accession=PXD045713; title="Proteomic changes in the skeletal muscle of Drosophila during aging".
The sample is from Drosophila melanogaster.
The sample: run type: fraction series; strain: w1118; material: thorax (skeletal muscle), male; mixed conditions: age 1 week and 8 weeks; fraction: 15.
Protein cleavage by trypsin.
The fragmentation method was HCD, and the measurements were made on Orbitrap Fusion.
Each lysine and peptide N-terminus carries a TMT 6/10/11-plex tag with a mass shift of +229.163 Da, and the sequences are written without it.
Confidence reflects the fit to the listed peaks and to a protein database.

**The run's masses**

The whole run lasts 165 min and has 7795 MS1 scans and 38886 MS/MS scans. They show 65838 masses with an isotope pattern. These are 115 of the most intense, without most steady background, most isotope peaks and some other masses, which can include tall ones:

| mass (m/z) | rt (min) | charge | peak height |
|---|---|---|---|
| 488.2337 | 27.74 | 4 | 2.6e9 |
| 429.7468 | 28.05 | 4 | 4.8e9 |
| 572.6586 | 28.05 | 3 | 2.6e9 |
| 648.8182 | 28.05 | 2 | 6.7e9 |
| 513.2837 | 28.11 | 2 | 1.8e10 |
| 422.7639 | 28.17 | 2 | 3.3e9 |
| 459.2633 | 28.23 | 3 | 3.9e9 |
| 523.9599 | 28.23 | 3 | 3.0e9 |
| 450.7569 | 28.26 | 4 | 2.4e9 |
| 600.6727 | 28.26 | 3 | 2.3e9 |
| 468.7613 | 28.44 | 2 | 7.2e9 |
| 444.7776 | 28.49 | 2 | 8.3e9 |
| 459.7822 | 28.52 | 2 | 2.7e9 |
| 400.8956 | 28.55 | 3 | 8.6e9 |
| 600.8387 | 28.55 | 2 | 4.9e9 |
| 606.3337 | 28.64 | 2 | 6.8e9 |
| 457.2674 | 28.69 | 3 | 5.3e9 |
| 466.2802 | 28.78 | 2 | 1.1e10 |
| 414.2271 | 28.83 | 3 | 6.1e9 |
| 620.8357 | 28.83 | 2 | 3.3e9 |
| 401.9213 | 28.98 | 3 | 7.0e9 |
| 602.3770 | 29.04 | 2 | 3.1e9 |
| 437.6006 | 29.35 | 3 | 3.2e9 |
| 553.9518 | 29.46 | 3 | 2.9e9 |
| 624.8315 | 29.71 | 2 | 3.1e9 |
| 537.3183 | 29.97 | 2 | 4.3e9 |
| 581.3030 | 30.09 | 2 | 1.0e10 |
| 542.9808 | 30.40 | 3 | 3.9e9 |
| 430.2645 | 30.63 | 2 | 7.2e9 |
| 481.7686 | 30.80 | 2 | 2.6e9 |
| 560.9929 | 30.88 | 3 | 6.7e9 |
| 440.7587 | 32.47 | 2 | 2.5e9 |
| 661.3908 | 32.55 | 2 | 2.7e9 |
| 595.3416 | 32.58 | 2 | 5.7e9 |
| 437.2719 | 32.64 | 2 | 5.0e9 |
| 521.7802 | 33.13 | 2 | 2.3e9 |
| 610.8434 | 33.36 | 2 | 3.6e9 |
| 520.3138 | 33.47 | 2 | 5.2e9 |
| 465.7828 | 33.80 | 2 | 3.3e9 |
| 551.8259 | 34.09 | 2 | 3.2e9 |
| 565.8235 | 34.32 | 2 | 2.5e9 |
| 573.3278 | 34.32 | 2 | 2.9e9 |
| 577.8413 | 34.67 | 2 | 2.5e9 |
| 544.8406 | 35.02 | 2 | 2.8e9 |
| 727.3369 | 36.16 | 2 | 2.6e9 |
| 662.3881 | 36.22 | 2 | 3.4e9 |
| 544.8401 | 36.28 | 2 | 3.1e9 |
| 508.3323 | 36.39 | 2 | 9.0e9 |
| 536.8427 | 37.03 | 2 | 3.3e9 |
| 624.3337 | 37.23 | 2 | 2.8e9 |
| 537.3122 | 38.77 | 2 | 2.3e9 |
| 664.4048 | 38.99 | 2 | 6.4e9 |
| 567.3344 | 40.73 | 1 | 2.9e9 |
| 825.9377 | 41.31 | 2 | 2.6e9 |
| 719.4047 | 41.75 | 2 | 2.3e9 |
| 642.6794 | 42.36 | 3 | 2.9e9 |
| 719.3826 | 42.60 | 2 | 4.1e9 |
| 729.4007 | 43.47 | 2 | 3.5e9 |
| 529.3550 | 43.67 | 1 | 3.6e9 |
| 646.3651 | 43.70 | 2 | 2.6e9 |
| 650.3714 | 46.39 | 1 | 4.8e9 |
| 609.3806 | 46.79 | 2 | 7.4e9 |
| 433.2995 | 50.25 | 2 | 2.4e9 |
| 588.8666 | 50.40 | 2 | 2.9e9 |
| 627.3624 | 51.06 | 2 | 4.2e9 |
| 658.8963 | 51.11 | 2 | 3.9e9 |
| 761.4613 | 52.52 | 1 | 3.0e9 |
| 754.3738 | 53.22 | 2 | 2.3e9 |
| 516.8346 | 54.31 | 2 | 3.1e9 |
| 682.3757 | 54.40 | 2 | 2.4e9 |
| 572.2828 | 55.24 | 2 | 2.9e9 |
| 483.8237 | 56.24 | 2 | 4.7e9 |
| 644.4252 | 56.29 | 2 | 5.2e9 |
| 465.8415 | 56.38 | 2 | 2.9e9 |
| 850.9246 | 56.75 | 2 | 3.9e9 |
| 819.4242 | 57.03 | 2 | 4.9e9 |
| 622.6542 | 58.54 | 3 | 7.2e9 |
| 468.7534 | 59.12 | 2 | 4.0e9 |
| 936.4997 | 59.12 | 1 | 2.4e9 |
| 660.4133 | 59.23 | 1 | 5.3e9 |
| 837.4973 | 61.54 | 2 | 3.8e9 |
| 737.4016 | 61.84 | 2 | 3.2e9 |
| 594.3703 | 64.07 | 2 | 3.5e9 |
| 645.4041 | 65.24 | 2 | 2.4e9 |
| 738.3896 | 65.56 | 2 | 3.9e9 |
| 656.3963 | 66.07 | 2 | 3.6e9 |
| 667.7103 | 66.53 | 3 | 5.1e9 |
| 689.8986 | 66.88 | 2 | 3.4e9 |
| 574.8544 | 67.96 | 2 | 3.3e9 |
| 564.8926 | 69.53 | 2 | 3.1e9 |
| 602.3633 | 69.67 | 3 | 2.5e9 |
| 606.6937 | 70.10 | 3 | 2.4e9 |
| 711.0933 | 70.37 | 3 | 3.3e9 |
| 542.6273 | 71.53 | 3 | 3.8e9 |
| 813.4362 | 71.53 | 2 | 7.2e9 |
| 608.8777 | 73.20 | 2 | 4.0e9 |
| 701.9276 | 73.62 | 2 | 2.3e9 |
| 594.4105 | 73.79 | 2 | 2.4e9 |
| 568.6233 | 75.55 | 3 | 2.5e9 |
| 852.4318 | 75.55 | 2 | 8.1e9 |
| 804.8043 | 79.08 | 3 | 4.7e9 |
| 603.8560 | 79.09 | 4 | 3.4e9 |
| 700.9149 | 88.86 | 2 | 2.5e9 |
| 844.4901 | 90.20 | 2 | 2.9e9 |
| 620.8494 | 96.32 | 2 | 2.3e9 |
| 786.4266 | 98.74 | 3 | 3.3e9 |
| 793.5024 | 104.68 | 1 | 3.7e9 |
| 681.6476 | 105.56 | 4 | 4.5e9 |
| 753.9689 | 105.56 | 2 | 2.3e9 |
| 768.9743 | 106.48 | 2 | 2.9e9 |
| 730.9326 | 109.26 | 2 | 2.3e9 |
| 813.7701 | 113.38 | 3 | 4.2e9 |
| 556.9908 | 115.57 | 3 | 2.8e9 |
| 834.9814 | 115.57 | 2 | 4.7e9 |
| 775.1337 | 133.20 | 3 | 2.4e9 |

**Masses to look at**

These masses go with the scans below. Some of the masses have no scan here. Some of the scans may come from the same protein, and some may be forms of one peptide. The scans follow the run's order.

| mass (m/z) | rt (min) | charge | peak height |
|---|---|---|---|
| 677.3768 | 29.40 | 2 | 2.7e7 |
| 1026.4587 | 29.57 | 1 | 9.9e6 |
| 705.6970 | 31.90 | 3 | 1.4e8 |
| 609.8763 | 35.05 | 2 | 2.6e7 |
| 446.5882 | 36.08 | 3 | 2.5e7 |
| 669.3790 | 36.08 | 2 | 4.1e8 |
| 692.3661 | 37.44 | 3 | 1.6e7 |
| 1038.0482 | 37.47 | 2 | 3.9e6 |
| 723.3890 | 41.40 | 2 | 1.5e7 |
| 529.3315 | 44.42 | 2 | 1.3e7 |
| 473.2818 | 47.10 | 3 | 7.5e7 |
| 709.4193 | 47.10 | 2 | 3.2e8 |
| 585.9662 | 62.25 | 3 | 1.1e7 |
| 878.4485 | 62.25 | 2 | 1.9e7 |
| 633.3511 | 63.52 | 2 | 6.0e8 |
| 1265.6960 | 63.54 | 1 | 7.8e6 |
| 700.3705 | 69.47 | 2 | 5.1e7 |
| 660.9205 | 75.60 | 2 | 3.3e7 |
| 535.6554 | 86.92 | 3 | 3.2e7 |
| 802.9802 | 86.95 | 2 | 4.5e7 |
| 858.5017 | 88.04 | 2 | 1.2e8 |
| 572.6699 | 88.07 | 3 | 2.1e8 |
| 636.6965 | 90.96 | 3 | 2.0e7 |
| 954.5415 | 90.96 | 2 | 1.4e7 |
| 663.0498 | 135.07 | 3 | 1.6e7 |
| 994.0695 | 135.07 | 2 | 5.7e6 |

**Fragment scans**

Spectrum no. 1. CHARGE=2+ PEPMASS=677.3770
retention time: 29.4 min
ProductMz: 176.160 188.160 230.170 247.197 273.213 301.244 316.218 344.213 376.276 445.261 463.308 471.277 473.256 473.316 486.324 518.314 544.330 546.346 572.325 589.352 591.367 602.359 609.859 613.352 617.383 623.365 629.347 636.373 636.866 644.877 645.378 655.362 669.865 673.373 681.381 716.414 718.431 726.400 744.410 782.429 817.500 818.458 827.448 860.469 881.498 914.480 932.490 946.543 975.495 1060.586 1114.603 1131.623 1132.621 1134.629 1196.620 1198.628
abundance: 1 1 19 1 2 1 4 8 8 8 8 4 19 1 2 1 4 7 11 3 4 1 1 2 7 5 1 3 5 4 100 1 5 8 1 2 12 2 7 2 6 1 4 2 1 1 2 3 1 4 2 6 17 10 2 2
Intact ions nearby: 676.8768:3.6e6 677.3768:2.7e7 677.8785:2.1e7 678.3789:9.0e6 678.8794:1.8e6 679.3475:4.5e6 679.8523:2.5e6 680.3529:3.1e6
Fragment annotation: [(376.276, "y1"), (463.308, "y2"), (681.381, "y4"), (782.429, "y5"), (881.498, "y6"), (344.213, "b1"), (473.256, "b2"), (572.325, "b3"), (673.373, "b4"), (744.410, "b5"), (546.346, "y3-CH4SO"), (617.383, "y4-CH4SO"), (718.431, "y5-CH4SO"), (817.500, "y6-CH4SO"), (946.543, "y7-CH4SO"), (655.362, "b4-H2O"), (726.400, "b5-H2O"), (827.448, "b6-CH4SO"), (914.480, "b7-CH4SO"), (316.218, "a1"), (445.261, "a2"), (544.330, "a3"), (645.378, "a4"), (716.414, "a5"), (230.170, "whole tag")]
Matches:
* NEVTAM[Oxidation]SK [0.99]
From: C-1-tetrahydrofolate synthase, cytoplasmic (pug, O96553)

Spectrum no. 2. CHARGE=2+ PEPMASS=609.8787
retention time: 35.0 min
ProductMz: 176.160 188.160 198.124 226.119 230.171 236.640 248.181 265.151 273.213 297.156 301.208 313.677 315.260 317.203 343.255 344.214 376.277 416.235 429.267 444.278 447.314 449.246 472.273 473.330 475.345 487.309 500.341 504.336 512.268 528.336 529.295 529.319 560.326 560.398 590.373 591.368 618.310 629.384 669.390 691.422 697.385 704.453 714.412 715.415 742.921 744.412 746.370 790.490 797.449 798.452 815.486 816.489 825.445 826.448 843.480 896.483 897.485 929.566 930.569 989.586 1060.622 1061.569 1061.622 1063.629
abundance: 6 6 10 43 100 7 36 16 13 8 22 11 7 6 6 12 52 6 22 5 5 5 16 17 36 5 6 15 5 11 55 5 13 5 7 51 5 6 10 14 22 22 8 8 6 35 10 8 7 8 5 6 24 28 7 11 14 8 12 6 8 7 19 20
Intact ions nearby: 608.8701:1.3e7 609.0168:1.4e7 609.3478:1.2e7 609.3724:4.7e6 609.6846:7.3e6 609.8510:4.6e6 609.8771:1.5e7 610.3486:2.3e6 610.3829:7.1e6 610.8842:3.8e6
Fragment annotation: [(376.277, "y1"), (475.345, "y2"), (590.373, "y3"), (691.422, "y4"), (790.490, "y5"), (301.208, "b1"), (429.267, "b2"), (528.336, "b3"), (629.384, "b4"), (744.412, "b5"), (843.480, "b6"), (826.448, "b6-NH3"), (273.213, "a1"), (500.341, "a3"), (815.486, "a6"), (230.171, "whole tag")]
Matches:
* AQVTDVK [0.99]
From: Protein lin-54 homolog (mip120, A1Z9E2)

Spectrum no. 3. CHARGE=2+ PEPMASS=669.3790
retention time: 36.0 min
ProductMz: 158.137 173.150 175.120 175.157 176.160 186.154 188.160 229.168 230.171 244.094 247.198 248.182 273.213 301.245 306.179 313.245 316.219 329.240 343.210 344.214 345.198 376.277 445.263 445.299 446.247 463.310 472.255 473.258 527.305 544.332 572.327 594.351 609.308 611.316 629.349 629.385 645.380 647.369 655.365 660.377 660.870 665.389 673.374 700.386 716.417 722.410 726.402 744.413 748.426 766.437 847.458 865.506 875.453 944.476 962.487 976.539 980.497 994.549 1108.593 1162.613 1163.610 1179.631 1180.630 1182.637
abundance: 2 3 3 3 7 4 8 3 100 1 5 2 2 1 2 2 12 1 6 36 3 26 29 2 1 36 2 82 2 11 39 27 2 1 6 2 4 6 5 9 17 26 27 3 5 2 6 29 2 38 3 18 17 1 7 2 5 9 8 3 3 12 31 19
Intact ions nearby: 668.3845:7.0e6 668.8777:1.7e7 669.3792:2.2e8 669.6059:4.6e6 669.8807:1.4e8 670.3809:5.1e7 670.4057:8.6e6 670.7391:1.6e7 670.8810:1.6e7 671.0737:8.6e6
Against scan 1, the neutral mass is about 16.00 Da lighter. Recurring here: scan 1's b1, b2, b3, b4, b5, y1 and y2. Moved by the same mass: that scan's y4 to 665.389, y5 to 766.437, y6 to 865.506.
Fragment annotation: [(376.277, "y1"), (463.310, "y2"), (594.351, "y3"), (665.389, "y4"), (766.437, "y5"), (865.506, "y6"), (994.549, "y7"), (344.214, "b1"), (473.258, "b2"), (572.327, "b3"), (673.374, "b4"), (744.413, "b5"), (875.453, "b6"), (962.487, "b7"), (445.299, "y2-H2O"), (748.426, "y5-H2O"), (976.539, "y7-H2O"), (655.365, "b4-H2O"), (726.402, "b5-H2O"), (944.476, "b7-H2O"), (316.219, "a1"), (445.263, "a2"), (544.332, "a3"), (645.380, "a4"), (716.417, "a5"), (847.458, "a6"), (660.377, "p-H2O^2+"), (660.870, "p-NH3^2+"), (230.171, "whole tag")]
Matches:
* NEVTAMSK [0.99]
From: C-1-tetrahydrofolate synthase, cytoplasmic (pug, O96553)

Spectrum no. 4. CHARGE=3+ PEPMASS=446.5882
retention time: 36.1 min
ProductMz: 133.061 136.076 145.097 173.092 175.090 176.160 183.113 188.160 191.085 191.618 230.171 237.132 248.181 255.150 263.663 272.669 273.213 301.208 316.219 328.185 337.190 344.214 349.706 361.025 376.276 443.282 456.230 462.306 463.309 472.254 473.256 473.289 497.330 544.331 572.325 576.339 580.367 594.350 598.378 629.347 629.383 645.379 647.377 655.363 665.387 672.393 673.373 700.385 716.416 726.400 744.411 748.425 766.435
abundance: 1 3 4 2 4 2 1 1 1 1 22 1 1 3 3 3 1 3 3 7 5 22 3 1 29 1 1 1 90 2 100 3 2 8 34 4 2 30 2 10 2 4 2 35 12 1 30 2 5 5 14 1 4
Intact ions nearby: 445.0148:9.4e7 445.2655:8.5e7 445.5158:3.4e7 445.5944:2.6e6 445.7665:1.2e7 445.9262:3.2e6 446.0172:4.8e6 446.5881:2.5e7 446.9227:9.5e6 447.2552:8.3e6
The same neutral mass as scan 3, in a different charge state and at about the same time. Shared peaks include that scan's b3, b4, b5, y1, y2, y3, y4 and y5.
Fragment annotation: [(376.276, "y1"), (463.309, "y2"), (594.350, "y3"), (665.387, "y4"), (766.435, "y5"), (344.214, "b1"), (473.256, "b2"), (572.325, "b3"), (673.373, "b4"), (744.411, "b5"), (576.339, "y3-H2O"), (647.377, "y4-H2O"), (748.425, "y5-H2O"), (456.230, "b2-NH3"), (655.363, "b4-H2O"), (726.400, "b5-H2O"), (316.219, "a1"), (544.331, "a3"), (645.379, "a4"), (716.416, "a5"), (145.097, "TA-CO internal"), (173.092, "TA internal"), (230.171, "whole tag")]
Matches:
* NEVTAMSK [0.99]
From: C-1-tetrahydrofolate synthase, cytoplasmic (pug, O96553)

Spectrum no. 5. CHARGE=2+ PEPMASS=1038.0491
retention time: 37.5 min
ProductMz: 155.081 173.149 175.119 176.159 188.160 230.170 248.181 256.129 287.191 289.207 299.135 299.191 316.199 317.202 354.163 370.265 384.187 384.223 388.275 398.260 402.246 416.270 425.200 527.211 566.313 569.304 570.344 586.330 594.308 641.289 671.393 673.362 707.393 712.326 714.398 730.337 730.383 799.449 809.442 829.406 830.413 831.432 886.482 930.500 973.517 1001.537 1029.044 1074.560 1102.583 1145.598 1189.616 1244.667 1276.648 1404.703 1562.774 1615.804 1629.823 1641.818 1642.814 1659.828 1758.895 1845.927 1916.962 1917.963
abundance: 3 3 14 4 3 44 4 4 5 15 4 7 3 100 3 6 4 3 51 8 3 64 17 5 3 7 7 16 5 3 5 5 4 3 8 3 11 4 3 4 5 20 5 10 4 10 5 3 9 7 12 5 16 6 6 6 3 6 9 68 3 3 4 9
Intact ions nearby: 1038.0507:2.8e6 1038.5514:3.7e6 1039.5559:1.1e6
Fragment annotation: [(175.119, "y1"), (402.246, "y4"), (586.330, "y6"), (673.362, "y7"), (730.383, "y8"), (831.432, "y9"), (930.500, "y10"), (1001.537, "y11"), (1102.583, "y12"), (1189.616, "y13"), (1276.648, "y14"), (1404.703, "y15"), (1562.774, "y17"), (1659.828, "y18"), (830.413, "y18^2+"), (1758.895, "y19"), (317.202, "b1"), (416.270, "b2"), (570.344, "b4"), (671.393, "b5"), (799.449, "b6"), (886.482, "b7"), (973.517, "b8"), (1074.560, "b9"), (1145.598, "b10"), (1244.667, "b11"), (569.304, "y6-NH3"), (1641.818, "y18-H2O"), (1642.814, "y18-NH3"), (398.260, "b2-H2O"), (289.207, "a1"), (388.275, "a2"), (1029.044, "p-H2O^2+"), (155.081, "PG internal"), (256.129, "PGT internal"), (299.135, "PSGG internal"), (384.187, "PGTQ internal"), (230.170, "whole tag")]
Matches:
* SVPGTQSSTAVTGSPSGGIR [0.99]
From: Protein lin-54 homolog (mip120, A1Z9E2)

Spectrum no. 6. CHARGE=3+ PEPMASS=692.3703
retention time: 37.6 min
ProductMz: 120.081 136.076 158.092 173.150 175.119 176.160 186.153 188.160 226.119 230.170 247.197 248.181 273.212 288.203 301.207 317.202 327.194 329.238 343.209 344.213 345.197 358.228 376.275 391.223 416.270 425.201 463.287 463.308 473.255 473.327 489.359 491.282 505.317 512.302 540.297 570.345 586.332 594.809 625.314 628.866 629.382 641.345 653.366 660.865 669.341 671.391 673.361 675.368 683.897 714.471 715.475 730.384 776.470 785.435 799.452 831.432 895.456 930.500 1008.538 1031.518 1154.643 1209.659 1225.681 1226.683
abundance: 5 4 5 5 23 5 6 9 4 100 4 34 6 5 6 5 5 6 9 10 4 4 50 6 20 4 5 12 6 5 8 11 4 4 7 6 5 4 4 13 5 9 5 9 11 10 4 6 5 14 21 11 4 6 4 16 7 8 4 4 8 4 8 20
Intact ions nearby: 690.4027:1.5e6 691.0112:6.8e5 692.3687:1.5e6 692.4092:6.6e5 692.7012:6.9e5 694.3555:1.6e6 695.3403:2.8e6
Same neutral mass as scan 5, in a different charge state and at about the same time. Recurring here: scan 5's b5, b6, y1, y6, y7, y8, y9 and y10.
Fragment annotation: [(175.119, "y1"), (288.203, "y2"), (586.332, "y6"), (673.361, "y7"), (730.384, "y8"), (831.432, "y9"), (930.500, "y10"), (317.202, "b1"), (416.270, "b2"), (570.345, "b4"), (671.391, "b5"), (799.452, "b6"), (158.092, "y1-NH3"), (230.170, "whole tag")]
Matches:
* SVPGTQSSTAVTGSPSGGIR [0.99]
From: Protein lin-54 homolog (mip120, A1Z9E2)

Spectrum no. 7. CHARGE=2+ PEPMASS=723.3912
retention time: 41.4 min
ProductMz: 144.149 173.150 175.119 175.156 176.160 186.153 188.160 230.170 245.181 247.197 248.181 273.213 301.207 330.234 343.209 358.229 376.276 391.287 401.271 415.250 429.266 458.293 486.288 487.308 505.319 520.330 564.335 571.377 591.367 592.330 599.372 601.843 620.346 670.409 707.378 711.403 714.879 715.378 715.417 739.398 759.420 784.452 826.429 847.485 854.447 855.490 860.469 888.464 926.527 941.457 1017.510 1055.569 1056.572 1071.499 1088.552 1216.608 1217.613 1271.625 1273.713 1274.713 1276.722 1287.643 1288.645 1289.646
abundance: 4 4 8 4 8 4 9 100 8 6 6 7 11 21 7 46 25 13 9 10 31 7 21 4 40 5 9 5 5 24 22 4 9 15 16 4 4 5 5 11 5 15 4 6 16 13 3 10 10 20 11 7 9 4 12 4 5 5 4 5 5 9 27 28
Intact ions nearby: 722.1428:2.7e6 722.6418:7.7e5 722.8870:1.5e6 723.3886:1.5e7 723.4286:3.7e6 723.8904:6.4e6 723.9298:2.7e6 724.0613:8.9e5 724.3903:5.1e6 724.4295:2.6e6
Fragment annotation: [(376.276, "y1"), (505.319, "y2"), (620.346, "y3"), (707.378, "y4"), (854.447, "y5"), (1017.510, "y6"), (1088.552, "y7"), (358.229, "b1"), (429.266, "b2"), (592.330, "b3"), (739.398, "b4"), (826.429, "b5"), (941.457, "b6"), (487.308, "y2-H2O"), (330.234, "a1"), (401.271, "a2"), (564.335, "a3"), (711.403, "a4"), (714.879, "p-NH3^2+"), (230.170, "whole tag"), (715.378, "p-NH3^2+ isotope")]
Matches:
* QAYFSDEK [0.99]
From: Protein Malvolio (Mvl, P49283)

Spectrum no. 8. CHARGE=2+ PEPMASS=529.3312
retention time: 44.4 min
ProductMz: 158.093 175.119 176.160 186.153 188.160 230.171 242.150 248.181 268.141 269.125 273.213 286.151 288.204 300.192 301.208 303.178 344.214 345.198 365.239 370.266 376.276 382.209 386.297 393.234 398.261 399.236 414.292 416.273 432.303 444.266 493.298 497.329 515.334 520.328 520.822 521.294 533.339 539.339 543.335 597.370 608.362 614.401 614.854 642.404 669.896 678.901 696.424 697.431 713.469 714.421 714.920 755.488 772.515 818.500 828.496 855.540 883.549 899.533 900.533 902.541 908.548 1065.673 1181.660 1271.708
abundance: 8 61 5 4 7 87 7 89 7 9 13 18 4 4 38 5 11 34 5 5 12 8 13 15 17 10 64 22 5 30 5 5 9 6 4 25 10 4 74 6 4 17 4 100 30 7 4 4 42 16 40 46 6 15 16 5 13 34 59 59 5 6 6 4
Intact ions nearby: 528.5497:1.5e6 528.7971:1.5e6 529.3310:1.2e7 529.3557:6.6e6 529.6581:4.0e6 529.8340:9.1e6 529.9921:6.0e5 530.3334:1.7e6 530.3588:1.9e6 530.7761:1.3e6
Fragment annotation: [(175.119, "y1"), (303.178, "y2"), (515.334, "y4"), (614.401, "y5"), (713.469, "y6"), (345.198, "b1"), (444.266, "b2"), (543.335, "b3"), (642.404, "b4"), (755.488, "b5"), (883.549, "b6"), (158.093, "y1-NH3"), (286.151, "y2-NH3"), (399.236, "y3-NH3"), (597.370, "y5-NH3"), (416.273, "a2"), (520.328, "p-H2O^2+"), (520.822, "p-NH3^2+"), (230.171, "whole tag")]
Matches:
* DVVVLQR [0.95]
From: GH08991p (Dmel\CG4287, Q9VF06)

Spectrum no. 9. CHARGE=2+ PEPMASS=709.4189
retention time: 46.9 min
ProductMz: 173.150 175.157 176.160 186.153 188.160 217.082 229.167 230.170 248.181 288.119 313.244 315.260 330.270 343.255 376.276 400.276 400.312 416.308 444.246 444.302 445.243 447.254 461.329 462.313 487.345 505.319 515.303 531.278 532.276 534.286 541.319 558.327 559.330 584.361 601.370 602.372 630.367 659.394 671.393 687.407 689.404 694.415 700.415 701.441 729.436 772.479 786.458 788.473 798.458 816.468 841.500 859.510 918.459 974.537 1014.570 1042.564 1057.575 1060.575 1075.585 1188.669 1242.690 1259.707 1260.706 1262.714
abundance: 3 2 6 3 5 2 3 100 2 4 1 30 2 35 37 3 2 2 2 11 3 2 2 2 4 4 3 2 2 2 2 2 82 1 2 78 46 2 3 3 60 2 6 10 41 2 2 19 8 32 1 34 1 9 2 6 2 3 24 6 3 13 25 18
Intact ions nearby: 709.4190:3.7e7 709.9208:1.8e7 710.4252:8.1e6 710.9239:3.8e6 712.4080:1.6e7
Fragment annotation: [(376.276, "y1"), (505.319, "y2"), (602.372, "y3"), (689.404, "y4"), (788.473, "y5"), (859.510, "y6"), (974.537, "y7"), (1075.585, "y8"), (343.255, "b1"), (444.302, "b2"), (559.330, "b3"), (630.367, "b4"), (729.436, "b5"), (816.468, "b6"), (1042.564, "b8"), (584.361, "y3-H2O"), (671.393, "y4-H2O"), (841.500, "y6-H2O"), (1057.575, "y8-H2O"), (541.319, "b3-H2O"), (798.458, "b6-H2O"), (315.260, "a1"), (416.308, "a2"), (701.441, "a5"), (1014.570, "a8"), (700.415, "p-H2O^2+"), (217.082, "TD internal"), (288.119, "TDA internal"), (230.170, "whole tag")]
Matches:
* ITDAVSPEK [0.99]
From: C-1-tetrahydrofolate synthase, cytoplasmic (pug, O96553)

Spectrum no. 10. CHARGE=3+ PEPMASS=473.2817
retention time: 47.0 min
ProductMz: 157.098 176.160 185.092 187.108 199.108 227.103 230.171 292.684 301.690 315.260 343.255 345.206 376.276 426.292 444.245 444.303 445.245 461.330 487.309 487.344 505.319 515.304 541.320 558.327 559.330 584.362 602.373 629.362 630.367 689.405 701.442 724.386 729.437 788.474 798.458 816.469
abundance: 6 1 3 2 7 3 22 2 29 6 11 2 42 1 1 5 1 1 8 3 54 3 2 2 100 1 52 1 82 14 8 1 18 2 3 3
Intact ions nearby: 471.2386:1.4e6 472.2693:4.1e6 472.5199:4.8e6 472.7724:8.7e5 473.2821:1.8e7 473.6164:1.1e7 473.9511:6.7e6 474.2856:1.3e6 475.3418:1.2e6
Same neutral mass as scan 9, in a different charge state and at about the same time. Recurring here: scan 9's b4, b5, b6, y1, y2, y3, y4 and y5.
Fragment annotation: [(376.276, "y1"), (505.319, "y2"), (602.373, "y3"), (301.690, "y3^2+"), (689.405, "y4"), (345.206, "y4^2+"), (788.474, "y5"), (343.255, "b1"), (444.303, "b2"), (559.330, "b3"), (630.367, "b4"), (729.437, "b5"), (816.469, "b6"), (487.309, "y2-H2O"), (584.362, "y3-H2O"), (292.684, "y3-H2O^2+"), (426.292, "b2-H2O"), (541.320, "b3-H2O"), (798.458, "b6-H2O"), (315.260, "a1"), (701.442, "a5"), (157.098, "SP-CO internal"), (185.092, "SP internal"), (187.108, "VS internal"), (199.108, "PE-CO internal"), (227.103, "PE internal"), (230.171, "whole tag")]
Matches:
* ITDAVSPEK [0.99]
From: C-1-tetrahydrofolate synthase, cytoplasmic (pug, O96553)

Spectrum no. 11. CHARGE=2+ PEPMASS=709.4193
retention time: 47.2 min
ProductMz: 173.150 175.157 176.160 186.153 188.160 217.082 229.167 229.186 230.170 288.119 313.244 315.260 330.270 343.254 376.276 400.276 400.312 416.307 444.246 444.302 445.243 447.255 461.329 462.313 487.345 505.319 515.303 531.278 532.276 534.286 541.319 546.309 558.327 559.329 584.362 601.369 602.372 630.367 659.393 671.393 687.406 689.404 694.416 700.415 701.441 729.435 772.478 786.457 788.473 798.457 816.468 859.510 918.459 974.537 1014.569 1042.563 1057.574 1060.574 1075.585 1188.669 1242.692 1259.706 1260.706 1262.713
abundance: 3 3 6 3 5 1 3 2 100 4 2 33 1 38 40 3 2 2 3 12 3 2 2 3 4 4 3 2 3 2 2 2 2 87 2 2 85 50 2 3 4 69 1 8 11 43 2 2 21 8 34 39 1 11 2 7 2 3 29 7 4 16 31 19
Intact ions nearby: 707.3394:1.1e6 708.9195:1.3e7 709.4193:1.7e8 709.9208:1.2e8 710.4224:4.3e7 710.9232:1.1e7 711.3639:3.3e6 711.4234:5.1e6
The same neutral mass as scan 10, in a different charge state and at about the same time. The peaks in common include that scan's b4, b5, b6, y1, y2, y3, y4 and y5.
Fragment annotation: [(376.276, "y1"), (505.319, "y2"), (602.372, "y3"), (689.404, "y4"), (788.473, "y5"), (859.510, "y6"), (974.537, "y7"), (1075.585, "y8"), (343.254, "b1"), (444.302, "b2"), (559.329, "b3"), (630.367, "b4"), (729.435, "b5"), (816.468, "b6"), (1042.563, "b8"), (584.362, "y3-H2O"), (671.393, "y4-H2O"), (1057.574, "y8-H2O"), (541.319, "b3-H2O"), (798.457, "b6-H2O"), (315.260, "a1"), (416.307, "a2"), (701.441, "a5"), (1014.569, "a8"), (700.415, "p-H2O^2+"), (217.082, "TD internal"), (288.119, "TDA internal"), (230.170, "whole tag")]
Matches:
* ITDAVSPEK [0.99]
From: C-1-tetrahydrofolate synthase, cytoplasmic (pug, O96553)

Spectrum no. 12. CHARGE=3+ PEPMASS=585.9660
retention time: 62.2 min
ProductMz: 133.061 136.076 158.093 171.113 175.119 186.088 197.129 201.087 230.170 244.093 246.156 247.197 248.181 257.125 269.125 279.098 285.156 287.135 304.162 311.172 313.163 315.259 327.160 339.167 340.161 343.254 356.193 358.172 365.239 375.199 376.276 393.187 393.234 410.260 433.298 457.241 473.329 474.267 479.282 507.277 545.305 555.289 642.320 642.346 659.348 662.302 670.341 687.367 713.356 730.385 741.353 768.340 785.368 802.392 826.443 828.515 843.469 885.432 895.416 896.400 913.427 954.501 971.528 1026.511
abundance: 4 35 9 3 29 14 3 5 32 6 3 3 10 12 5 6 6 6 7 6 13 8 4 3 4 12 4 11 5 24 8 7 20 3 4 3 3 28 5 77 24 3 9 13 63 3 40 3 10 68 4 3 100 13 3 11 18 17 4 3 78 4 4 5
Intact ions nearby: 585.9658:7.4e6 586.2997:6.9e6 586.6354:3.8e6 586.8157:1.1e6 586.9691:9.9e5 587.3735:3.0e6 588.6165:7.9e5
Fragment annotation: [(175.119, "y1"), (304.162, "y2"), (375.199, "y3"), (474.267, "y4"), (545.305, "y5"), (659.348, "y6"), (730.385, "y7"), (843.469, "y8"), (971.528, "y9"), (393.234, "b1"), (507.277, "b2"), (670.341, "b3"), (785.368, "b4"), (913.427, "b5"), (1026.511, "b6"), (158.093, "y1-NH3"), (287.135, "y2-NH3"), (358.172, "y3-NH3"), (457.241, "y4-NH3"), (642.320, "y6-NH3"), (713.356, "y7-NH3"), (826.443, "y8-NH3"), (954.501, "y9-NH3"), (768.340, "b4-NH3"), (895.416, "b5-H2O"), (896.400, "b5-NH3"), (365.239, "a1"), (479.282, "a2"), (642.346, "a3"), (885.432, "a5"), (171.113, "AV internal"), (186.088, "AN internal"), (201.087, "AE internal"), (244.093, "DQ internal"), (257.125, "ANA internal"), (279.098, "YD internal"), (285.156, "NAV internal"), (356.193, "ANAV internal"), (136.076, "imm. Y"), (230.170, "whole tag")]
Matches:
* YNYDQLANAVAER [0.99]
From: Ubiquitin carboxyl-terminal hydrolase 7 (Usp7, Q9VYQ8)

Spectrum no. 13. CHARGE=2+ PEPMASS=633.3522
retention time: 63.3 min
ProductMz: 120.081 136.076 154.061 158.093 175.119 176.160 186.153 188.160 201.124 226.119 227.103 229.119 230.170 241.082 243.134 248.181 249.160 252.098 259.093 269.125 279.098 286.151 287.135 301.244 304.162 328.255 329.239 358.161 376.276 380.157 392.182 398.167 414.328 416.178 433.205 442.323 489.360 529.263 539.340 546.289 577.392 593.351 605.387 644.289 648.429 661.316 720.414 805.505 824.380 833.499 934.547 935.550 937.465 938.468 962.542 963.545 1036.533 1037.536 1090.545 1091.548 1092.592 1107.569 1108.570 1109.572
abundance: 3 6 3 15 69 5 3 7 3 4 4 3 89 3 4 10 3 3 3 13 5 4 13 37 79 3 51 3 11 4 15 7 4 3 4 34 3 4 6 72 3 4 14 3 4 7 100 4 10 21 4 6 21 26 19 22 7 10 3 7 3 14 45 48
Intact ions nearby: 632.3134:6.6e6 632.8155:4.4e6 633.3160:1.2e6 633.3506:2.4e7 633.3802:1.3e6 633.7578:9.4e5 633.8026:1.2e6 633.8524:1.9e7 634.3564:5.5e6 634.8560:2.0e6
Fragment annotation: [(175.119, "y1"), (304.162, "y2"), (433.205, "y3"), (546.289, "y4"), (661.316, "y5"), (824.380, "y6"), (937.465, "y7"), (329.239, "b1"), (442.323, "b2"), (605.387, "b3"), (720.414, "b4"), (833.499, "b5"), (962.542, "b6"), (158.093, "y1-NH3"), (286.151, "y2-H2O"), (287.135, "y2-NH3"), (416.178, "y3-NH3"), (529.263, "y4-NH3"), (644.289, "y5-NH3"), (301.244, "a1"), (414.328, "a2"), (577.392, "a3"), (805.505, "a5"), (934.547, "a6"), (201.124, "DL-CO internal"), (229.119, "DL internal"), (241.082, "EE-H2O internal"), (243.134, "LE internal"), (259.093, "EE internal"), (279.098, "YD internal"), (358.161, "DLE internal"), (392.182, "LYD internal"), (136.076, "imm. Y"), (230.170, "whole tag"), (963.545, "b6 isotope")]
Matches:
* VLYDLEER [0.99]
From: Serine hydroxymethyltransferase (Shmt, Q9W457)

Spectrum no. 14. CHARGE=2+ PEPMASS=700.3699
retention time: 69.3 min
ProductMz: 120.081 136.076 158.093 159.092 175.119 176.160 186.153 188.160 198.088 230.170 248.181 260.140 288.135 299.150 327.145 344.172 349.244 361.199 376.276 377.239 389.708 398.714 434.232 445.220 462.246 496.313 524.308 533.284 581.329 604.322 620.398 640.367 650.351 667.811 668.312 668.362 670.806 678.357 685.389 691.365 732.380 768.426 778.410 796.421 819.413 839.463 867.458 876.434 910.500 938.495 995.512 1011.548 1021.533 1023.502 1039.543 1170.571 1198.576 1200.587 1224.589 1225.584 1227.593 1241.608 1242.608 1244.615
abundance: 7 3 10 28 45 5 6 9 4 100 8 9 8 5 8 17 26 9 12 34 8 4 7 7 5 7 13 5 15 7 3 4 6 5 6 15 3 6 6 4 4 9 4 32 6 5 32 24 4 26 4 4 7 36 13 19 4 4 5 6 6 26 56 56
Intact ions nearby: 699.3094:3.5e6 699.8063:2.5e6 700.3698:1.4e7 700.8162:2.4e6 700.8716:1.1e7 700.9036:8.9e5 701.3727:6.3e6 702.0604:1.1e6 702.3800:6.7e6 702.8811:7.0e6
Fragment annotation: [(175.119, "y1"), (361.199, "y2"), (462.246, "y3"), (533.284, "y4"), (604.322, "y5"), (732.380, "y6"), (819.413, "y7"), (876.434, "y8"), (1023.502, "y9"), (377.239, "b1"), (524.308, "b2"), (581.329, "b3"), (668.362, "b4"), (796.421, "b5"), (867.458, "b6"), (938.495, "b7"), (1039.543, "b8"), (158.093, "y1-NH3"), (344.172, "y2-NH3"), (445.220, "y3-NH3"), (650.351, "b4-H2O"), (778.410, "b5-H2O"), (1021.533, "b8-H2O"), (349.244, "a1"), (496.313, "a2"), (640.367, "a4"), (768.426, "a5"), (839.463, "a6"), (910.500, "a7"), (1011.548, "a8"), (691.365, "p-H2O^2+"), (260.140, "TW-CO internal"), (288.135, "TW internal"), (120.081, "imm. F"), (159.092, "imm. W"), (230.170, "whole tag")]
Matches:
* FFGSQAATWR [0.99]
From: RH67738p (CG30373, Q8IGB5)

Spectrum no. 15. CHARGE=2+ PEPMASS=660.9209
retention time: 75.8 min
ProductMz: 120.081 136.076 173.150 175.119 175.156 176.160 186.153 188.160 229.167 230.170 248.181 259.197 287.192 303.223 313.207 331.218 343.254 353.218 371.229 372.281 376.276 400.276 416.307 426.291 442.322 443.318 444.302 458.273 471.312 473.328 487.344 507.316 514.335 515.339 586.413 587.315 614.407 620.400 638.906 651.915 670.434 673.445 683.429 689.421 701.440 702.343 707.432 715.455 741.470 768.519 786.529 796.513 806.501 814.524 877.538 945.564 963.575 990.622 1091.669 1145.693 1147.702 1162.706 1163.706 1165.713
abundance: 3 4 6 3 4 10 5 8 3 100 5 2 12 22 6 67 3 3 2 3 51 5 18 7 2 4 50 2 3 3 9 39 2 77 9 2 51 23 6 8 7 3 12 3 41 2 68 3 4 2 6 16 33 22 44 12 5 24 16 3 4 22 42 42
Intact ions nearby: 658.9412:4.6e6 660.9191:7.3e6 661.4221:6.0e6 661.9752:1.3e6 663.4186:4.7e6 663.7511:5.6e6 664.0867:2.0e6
Fragment annotation: [(376.276, "y1"), (507.316, "y2"), (877.538, "y6"), (990.622, "y7"), (331.218, "b1"), (444.302, "b2"), (715.455, "b5"), (814.524, "b6"), (945.564, "b7"), (426.291, "b2-H2O"), (796.513, "b6-H2O"), (303.223, "a1"), (416.307, "a2"), (786.529, "a6"), (651.915, "p-H2O^2+"), (371.229, "TGLV internal"), (230.170, "whole tag")]
Matches:
* TLTGLVMK [0.95]
From: IP09645p (Dmel\CG17855, Q9VLB2)

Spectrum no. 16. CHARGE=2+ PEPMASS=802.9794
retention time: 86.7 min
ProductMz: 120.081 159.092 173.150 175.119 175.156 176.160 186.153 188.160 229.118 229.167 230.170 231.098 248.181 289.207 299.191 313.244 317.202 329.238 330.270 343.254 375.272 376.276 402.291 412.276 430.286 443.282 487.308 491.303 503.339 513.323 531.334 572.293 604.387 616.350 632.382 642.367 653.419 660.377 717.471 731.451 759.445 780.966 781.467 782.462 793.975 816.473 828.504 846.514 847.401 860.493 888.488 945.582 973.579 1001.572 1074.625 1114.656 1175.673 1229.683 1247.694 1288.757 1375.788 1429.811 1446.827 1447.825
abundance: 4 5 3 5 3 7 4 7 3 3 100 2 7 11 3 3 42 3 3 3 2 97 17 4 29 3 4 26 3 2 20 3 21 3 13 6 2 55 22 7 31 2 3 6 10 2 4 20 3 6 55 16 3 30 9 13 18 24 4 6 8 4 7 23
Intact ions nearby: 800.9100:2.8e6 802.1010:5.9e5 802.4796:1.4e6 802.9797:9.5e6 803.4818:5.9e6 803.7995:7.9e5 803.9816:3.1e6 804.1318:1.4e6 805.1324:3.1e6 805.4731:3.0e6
Fragment annotation: [(376.276, "y1"), (491.303, "y2"), (604.387, "y3"), (717.471, "y4"), (846.514, "y5"), (945.582, "y6"), (1074.625, "y7"), (1175.673, "y8"), (1288.757, "y9"), (317.202, "b1"), (430.286, "b2"), (531.334, "b3"), (660.377, "b4"), (759.445, "b5"), (888.488, "b6"), (1001.572, "b7"), (1114.656, "b8"), (1229.683, "b9"), (828.504, "y5-H2O"), (412.276, "b2-H2O"), (513.323, "b3-H2O"), (642.367, "b4-H2O"), (289.207, "a1"), (402.291, "a2"), (503.339, "a3"), (632.382, "a4"), (731.451, "a5"), (860.493, "a6"), (973.579, "a7"), (793.975, "p-H2O^2+"), (229.118, "EV internal"), (231.098, "TE internal"), (230.170, "whole tag")]
Matches:
* SITEVELLDK [0.99]
From: C-1-tetrahydrofolate synthase, cytoplasmic (pug, O96553)

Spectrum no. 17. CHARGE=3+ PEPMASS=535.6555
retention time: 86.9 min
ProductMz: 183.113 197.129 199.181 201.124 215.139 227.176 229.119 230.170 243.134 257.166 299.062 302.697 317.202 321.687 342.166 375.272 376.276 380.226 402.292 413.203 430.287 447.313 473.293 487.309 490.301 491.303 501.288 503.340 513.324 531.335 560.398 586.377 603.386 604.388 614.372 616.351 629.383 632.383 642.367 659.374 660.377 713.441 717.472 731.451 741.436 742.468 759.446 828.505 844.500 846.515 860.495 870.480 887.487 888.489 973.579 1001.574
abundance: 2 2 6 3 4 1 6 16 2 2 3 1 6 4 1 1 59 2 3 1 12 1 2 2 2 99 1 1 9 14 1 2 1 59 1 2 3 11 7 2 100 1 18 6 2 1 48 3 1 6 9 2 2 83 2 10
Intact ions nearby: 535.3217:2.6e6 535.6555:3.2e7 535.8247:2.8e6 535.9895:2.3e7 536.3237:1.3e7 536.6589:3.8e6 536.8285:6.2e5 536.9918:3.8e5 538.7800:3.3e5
The same neutral mass as scan 16, at another charge and at about the same time. Recurring here: that scan's b5, b6, b7, y1, y2, y3, y4 and y5.
Fragment annotation: [(376.276, "y1"), (491.303, "y2"), (604.388, "y3"), (302.697, "y3^2+"), (717.472, "y4"), (846.515, "y5"), (473.293, "y6^2+"), (317.202, "b1"), (430.287, "b2"), (531.335, "b3"), (660.377, "b4"), (759.446, "b5"), (888.489, "b6"), (1001.574, "b7"), (586.377, "y3-H2O"), (828.505, "y5-H2O"), (513.324, "b3-H2O"), (642.367, "b4-H2O"), (741.436, "b5-H2O"), (870.480, "b6-H2O"), (402.292, "a2"), (503.340, "a3"), (632.383, "a4"), (731.451, "a5"), (860.495, "a6"), (973.579, "a7"), (197.129, "IT-H2O internal"), (199.181, "LL-CO internal"), (201.124, "EV-CO internal"), (215.139, "IT internal"), (227.176, "LL internal"), (229.119, "EV internal"), (243.134, "EL internal"), (230.170, "whole tag")]
Matches:
* SITEVELLDK [0.99]
From: C-1-tetrahydrofolate synthase, cytoplasmic (pug, O96553)

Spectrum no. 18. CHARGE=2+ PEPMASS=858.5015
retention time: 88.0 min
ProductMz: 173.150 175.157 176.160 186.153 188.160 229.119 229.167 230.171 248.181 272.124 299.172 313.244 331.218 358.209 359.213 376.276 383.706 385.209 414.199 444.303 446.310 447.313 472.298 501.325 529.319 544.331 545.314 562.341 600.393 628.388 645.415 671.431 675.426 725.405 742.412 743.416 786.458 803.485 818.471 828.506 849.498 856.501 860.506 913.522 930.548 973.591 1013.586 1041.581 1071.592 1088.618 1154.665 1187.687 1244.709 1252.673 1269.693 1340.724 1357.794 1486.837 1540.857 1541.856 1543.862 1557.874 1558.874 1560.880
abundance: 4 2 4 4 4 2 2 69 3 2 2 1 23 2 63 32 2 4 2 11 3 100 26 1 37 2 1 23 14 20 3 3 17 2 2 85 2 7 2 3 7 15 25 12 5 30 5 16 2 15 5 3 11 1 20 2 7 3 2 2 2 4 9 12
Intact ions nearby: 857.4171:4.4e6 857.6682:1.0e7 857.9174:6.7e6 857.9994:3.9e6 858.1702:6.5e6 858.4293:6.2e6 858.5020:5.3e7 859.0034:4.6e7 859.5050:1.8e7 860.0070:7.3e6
Fragment annotation: [(376.276, "y1"), (447.313, "y2"), (562.341, "y3"), (675.426, "y4"), (803.485, "y5"), (860.506, "y6"), (973.591, "y7"), (1088.618, "y8"), (1187.687, "y9"), (1244.709, "y10"), (1357.794, "y11"), (359.213, "b1"), (472.298, "b2"), (529.319, "b3"), (628.388, "b4"), (743.416, "b5"), (856.501, "b6"), (913.522, "b7"), (1041.581, "b8"), (1154.665, "b9"), (1269.693, "b10"), (1340.724, "b11"), (544.331, "y3-H2O"), (545.314, "y3-NH3"), (786.458, "y5-NH3"), (1071.592, "y8-NH3"), (725.405, "b5-H2O"), (1252.673, "b10-NH3"), (331.218, "a1"), (444.303, "a2"), (501.325, "a3"), (600.393, "a4"), (828.506, "a6"), (1013.586, "a8"), (849.498, "p-H2O^2+"), (229.119, "DL internal"), (272.124, "GVD internal"), (299.172, "LGQ internal"), (385.209, "LGVD internal"), (414.199, "DLGQ internal"), (230.171, "whole tag")]
Matches:
* ELGVDLGQLDAK [0.99]
From: RH67738p (CG30373, Q8IGB5)

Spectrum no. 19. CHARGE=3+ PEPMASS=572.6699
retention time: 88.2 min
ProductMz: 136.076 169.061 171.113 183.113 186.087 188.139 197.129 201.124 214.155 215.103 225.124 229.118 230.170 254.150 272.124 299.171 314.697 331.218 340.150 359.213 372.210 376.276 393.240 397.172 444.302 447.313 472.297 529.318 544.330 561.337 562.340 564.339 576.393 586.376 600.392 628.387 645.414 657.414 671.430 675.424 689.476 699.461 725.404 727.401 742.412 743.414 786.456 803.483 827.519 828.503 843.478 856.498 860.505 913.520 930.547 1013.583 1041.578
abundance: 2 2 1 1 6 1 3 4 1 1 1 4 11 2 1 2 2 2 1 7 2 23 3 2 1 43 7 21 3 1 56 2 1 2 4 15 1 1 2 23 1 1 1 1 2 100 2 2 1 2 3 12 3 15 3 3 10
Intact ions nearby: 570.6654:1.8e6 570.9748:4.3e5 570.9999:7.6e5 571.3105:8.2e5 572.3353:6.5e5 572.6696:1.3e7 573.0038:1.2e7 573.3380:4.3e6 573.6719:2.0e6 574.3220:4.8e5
The same neutral mass as scan 18, at another charge and at about the same time. Recurring here: scan 18's b7, b8, y1, y2, y3, y4, y5 and y6.
Fragment annotation: [(376.276, "y1"), (447.313, "y2"), (562.340, "y3"), (675.424, "y4"), (803.483, "y5"), (860.505, "y6"), (359.213, "b1"), (472.297, "b2"), (529.318, "b3"), (628.387, "b4"), (743.414, "b5"), (856.498, "b6"), (913.520, "b7"), (1041.578, "b8"), (544.330, "y3-H2O"), (657.414, "y4-H2O"), (786.456, "y5-NH3"), (393.240, "y5-H2O^2+"), (843.478, "y6-NH3"), (725.404, "b5-H2O"), (331.218, "a1"), (444.302, "a2"), (600.392, "a4"), (828.503, "a6"), (1013.583, "a8"), (171.113, "LG internal"), (186.087, "GQ internal"), (201.124, "DL-CO internal"), (215.103, "VD internal"), (229.118, "DL internal"), (272.124, "GVD internal"), (299.171, "LGQ internal"), (230.170, "whole tag")]
Matches:
* ELGVDLGQLDAK [0.99]
From: RH67738p (CG30373, Q8IGB5)

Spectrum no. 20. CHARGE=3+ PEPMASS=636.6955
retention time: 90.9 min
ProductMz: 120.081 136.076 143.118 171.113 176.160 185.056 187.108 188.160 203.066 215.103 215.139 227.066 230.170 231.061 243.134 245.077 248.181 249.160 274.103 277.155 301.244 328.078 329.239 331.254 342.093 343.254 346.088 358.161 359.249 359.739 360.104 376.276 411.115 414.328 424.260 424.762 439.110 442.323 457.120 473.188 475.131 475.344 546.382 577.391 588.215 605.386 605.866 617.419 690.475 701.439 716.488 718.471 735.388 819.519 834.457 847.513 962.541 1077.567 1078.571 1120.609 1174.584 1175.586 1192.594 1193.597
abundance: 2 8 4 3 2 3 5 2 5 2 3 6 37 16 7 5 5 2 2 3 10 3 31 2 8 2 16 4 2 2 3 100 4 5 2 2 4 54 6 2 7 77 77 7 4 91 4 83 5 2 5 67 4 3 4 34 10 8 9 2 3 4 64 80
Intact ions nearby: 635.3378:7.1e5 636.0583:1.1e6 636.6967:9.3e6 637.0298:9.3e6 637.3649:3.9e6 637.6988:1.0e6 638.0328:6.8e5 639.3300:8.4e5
Fragment annotation: [(376.276, "y1"), (475.344, "y2"), (546.382, "y3"), (617.419, "y4"), (716.488, "y5"), (329.239, "b1"), (442.323, "b2"), (605.386, "b3"), (718.471, "b4"), (847.513, "b5"), (962.541, "b6"), (1077.567, "b7"), (1192.594, "b8"), (359.249, "y1-NH3"), (1174.584, "b8-H2O"), (301.244, "a1"), (414.328, "a2"), (577.391, "a3"), (690.475, "a4"), (819.519, "a5"), (143.118, "VA-CO internal"), (171.113, "VA internal"), (187.108, "DV-CO internal"), (203.066, "DD-CO internal"), (215.103, "DV internal"), (215.139, "LE-CO internal"), (227.066, "ED-H2O internal"), (231.061, "DD internal"), (243.134, "LE internal"), (245.077, "ED internal"), (249.160, "IY-CO internal"), (277.155, "IY internal"), (342.093, "EDD-H2O internal"), (346.088, "DDD internal"), (358.161, "LED internal"), (360.104, "EDD internal"), (473.188, "LEDD internal"), (475.131, "EDDD internal"), (136.076, "imm. Y"), (230.170, "whole tag"), (1078.571, "b7 isotope"), (1175.586, "b8-H2O isotope"), (1193.597, "b8 isotope")]
Matches:
* VIYLEDDDVAAVK [0.99]
From: glutamine--fructose-6-phosphate transaminase (isomerizing) (Gfat2, Q9VAW3)

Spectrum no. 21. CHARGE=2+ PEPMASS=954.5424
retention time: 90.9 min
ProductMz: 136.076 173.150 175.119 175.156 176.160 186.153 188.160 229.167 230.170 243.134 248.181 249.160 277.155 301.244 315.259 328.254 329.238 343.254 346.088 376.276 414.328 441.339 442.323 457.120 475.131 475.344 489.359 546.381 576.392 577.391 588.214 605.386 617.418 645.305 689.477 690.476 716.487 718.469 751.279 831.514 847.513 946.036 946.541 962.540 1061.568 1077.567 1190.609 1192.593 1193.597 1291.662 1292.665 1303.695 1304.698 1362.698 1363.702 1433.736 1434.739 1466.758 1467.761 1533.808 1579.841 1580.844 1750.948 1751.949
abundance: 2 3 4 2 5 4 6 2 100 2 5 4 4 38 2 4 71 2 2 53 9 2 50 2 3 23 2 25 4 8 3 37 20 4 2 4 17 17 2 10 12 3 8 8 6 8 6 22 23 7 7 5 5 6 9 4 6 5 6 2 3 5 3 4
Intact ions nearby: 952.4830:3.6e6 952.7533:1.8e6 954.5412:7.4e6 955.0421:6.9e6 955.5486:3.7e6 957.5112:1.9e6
Same neutral mass as scan 20, at another charge and at about the same time. Shared peaks include scan 20's b6, b7, b8, y1, y2, y3, y4 and y5.
Fragment annotation: [(376.276, "y1"), (475.344, "y2"), (546.381, "y3"), (617.418, "y4"), (716.487, "y5"), (831.514, "y6"), (946.541, "y7"), (1061.568, "y8"), (1190.609, "y9"), (1303.695, "y10"), (1466.758, "y11"), (1579.841, "y12"), (329.238, "b1"), (442.323, "b2"), (605.386, "b3"), (718.469, "b4"), (847.513, "b5"), (962.540, "b6"), (1077.567, "b7"), (1192.593, "b8"), (1291.662, "b9"), (1362.698, "b10"), (1433.736, "b11"), (301.244, "a1"), (414.328, "a2"), (577.391, "a3"), (690.476, "a4"), (243.134, "LE internal"), (249.160, "IY-CO internal"), (277.155, "IY internal"), (346.088, "DDD internal"), (475.131, "EDDD internal"), (136.076, "imm. Y"), (230.170, "whole tag"), (1193.597, "b8 isotope"), (1292.665, "b9 isotope"), (1304.698, "y10 isotope"), (1363.702, "b10 isotope"), (1434.739, "b11 isotope"), (1467.761, "y11 isotope"), (1580.844, "y12 isotope")]
Matches:
* VIYLEDDDVAAVK [0.99]
From: glutamine--fructose-6-phosphate transaminase (isomerizing) (Gfat2, Q9VAW3)

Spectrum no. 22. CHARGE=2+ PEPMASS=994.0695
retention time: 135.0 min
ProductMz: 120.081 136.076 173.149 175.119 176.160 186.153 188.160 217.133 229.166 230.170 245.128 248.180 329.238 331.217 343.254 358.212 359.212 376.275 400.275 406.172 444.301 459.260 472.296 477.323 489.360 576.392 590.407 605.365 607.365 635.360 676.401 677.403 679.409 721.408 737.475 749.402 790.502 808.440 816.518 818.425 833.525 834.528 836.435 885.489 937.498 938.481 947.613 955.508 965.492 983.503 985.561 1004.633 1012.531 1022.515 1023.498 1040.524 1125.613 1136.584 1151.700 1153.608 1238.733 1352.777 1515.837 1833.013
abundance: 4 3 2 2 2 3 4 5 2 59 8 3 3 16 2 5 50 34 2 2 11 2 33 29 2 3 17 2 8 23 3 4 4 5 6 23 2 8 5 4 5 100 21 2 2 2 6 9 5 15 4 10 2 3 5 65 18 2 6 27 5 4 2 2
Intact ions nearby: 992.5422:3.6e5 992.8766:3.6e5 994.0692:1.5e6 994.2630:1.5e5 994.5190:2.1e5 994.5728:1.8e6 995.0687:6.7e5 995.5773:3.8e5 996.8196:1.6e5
Fragment annotation: [(376.275, "y1"), (477.323, "y2"), (590.407, "y3"), (737.475, "y4"), (834.528, "y5"), (947.613, "y6"), (1004.633, "y7"), (1151.700, "y8"), (1238.733, "y9"), (1352.777, "y10"), (1515.837, "y11"), (359.212, "b1"), (472.296, "b2"), (635.360, "b3"), (749.402, "b4"), (836.435, "b5"), (983.503, "b6"), (1040.524, "b7"), (1153.608, "b8"), (816.518, "y5-H2O"), (818.425, "b5-H2O"), (965.492, "b6-H2O"), (1022.515, "b7-H2O"), (1023.498, "b7-NH3"), (1136.584, "b8-NH3"), (331.217, "a1"), (444.301, "a2"), (607.365, "a3"), (721.408, "a4"), (808.440, "a5"), (955.508, "a6"), (1012.531, "a7"), (1125.613, "a8"), (985.561, "p-NH3^2+"), (217.133, "PF-CO internal"), (245.128, "PF internal"), (358.212, "IPF internal"), (406.172, "NSFG internal"), (459.260, "PFLT internal"), (120.081, "imm. F"), (136.076, "imm. Y"), (230.170, "whole tag")]
Matches:
* ELYNSFGIPFLTK [0.99]
From: Ubiquitin carboxyl-terminal hydrolase 7 (Usp7, Q9VYQ8)

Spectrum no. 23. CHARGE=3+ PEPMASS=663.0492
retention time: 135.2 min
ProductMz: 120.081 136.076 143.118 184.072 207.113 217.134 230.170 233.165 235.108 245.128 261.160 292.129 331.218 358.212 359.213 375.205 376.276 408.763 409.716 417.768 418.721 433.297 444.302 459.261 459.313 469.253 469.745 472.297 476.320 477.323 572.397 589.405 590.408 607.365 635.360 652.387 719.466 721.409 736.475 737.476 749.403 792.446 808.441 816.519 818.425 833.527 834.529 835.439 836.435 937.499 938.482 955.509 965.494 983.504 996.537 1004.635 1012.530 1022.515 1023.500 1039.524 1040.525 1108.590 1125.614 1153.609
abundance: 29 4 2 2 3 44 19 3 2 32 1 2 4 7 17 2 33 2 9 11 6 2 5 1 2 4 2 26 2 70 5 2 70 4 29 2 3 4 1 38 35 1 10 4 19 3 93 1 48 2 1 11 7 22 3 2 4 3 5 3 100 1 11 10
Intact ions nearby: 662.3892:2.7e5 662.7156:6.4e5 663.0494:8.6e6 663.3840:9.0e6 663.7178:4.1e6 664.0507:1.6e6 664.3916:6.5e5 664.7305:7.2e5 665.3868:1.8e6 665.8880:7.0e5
The same neutral mass as scan 22, in a different charge state and at about the same time. The peaks in common include that scan's b7, b8, y1, y2, y3, y4, y5 and y7.
Fragment annotation: [(376.276, "y1"), (477.323, "y2"), (590.408, "y3"), (737.476, "y4"), (834.529, "y5"), (417.768, "y5^2+"), (1004.635, "y7"), (359.213, "b1"), (472.297, "b2"), (635.360, "b3"), (749.403, "b4"), (836.435, "b5"), (983.504, "b6"), (1040.525, "b7"), (1153.609, "b8"), (459.313, "y2-H2O"), (572.397, "y3-H2O"), (719.466, "y4-H2O"), (816.519, "y5-H2O"), (408.763, "y5-H2O^2+"), (818.425, "b5-H2O"), (965.494, "b6-H2O"), (1022.515, "b7-H2O"), (1023.500, "b7-NH3"), (331.218, "a1"), (444.302, "a2"), (607.365, "a3"), (721.409, "a4"), (808.441, "a5"), (955.509, "a6"), (1012.530, "a7"), (1125.614, "a8"), (207.113, "SF-CO internal"), (217.134, "PF-CO internal"), (233.165, "FL-CO internal"), (235.108, "SF internal"), (245.128, "PF internal"), (261.160, "FL internal"), (292.129, "SFG internal"), (358.212, "IPF internal"), (459.261, "PFLT internal"), (120.081, "imm. F"), (136.076, "imm. Y"), (230.170, "whole tag")]
Matches:
* ELYNSFGIPFLTK [0.99]
From: Ubiquitin carboxyl-terminal hydrolase 7 (Usp7, Q9VYQ8)

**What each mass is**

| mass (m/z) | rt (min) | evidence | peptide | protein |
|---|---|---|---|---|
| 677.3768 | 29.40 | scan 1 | NEVTAM[Oxidation]SK | pug |
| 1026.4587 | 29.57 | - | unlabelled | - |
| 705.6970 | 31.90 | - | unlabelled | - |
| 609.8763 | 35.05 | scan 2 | AQVTDVK | mip120 |
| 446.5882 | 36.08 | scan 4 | NEVTAMSK | pug |
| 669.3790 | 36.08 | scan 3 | NEVTAMSK | pug |
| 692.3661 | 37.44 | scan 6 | SVPGTQSSTAVTGSPSGGIR | mip120 |
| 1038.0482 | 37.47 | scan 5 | SVPGTQSSTAVTGSPSGGIR | mip120 |
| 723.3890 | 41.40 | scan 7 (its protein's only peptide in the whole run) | QAYFSDEK | Mvl (rests on one peptide) |
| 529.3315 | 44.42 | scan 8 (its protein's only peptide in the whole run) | DVVVLQR | GH08991p (Q9VF06) (rests on one peptide) |
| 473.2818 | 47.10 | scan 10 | ITDAVSPEK | pug |
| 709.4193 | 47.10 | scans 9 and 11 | ITDAVSPEK | pug |
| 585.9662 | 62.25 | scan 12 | YNYDQLANAVAER | Usp7 |
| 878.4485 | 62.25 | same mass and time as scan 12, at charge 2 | YNYDQLANAVAER | Usp7 |
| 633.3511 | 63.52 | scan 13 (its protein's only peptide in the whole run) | VLYDLEER | Shmt (rests on one peptide) |
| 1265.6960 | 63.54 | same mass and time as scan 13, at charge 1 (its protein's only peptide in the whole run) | VLYDLEER | Shmt (rests on one peptide) |
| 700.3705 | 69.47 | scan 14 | FFGSQAATWR | RH67738p (Q8IGB5) |
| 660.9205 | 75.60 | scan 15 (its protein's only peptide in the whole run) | TLTGLVMK | IP09645p (Q9VLB2) (rests on one peptide) |
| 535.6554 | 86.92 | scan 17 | SITEVELLDK | pug |
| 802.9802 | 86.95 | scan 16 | SITEVELLDK | pug |
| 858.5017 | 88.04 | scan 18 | ELGVDLGQLDAK | RH67738p (Q8IGB5) |
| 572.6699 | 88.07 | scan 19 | ELGVDLGQLDAK | RH67738p (Q8IGB5) |
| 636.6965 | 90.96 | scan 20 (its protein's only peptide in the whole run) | VIYLEDDDVAAVK | Gfat2 (rests on one peptide) |
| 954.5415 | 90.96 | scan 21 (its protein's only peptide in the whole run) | VIYLEDDDVAAVK | Gfat2 (rests on one peptide) |
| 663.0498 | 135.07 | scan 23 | ELYNSFGIPFLTK | Usp7 |
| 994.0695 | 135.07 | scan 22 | ELYNSFGIPFLTK | Usp7 |

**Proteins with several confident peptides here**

- Scans 1, 3, 4, 9, 10, 11, 16 and 17: 3 peptides of C-1-tetrahydrofolate synthase, cytoplasmic (pug, O96553). These scans cover residues 56-63, 109-118 and 148-156 of its 968 residues.
- Scans 2, 5 and 6: 2 peptides of Protein lin-54 homolog (mip120, A1Z9E2). These scans cover residues 106-112 and 164-183 of its 950 residues.
- Scans 12, 22 and 23: 2 peptides of Ubiquitin carboxyl-terminal hydrolase 7 (Usp7, Q9VYQ8). These scans cover residues 838-850 and 1029-1041 of its 1129 residues.
- Scans 14, 18 and 19: 2 peptides of RH67738p (CG30373, Q8IGB5). These scans cover residues 72-81 and 164-175 of its 179 residues.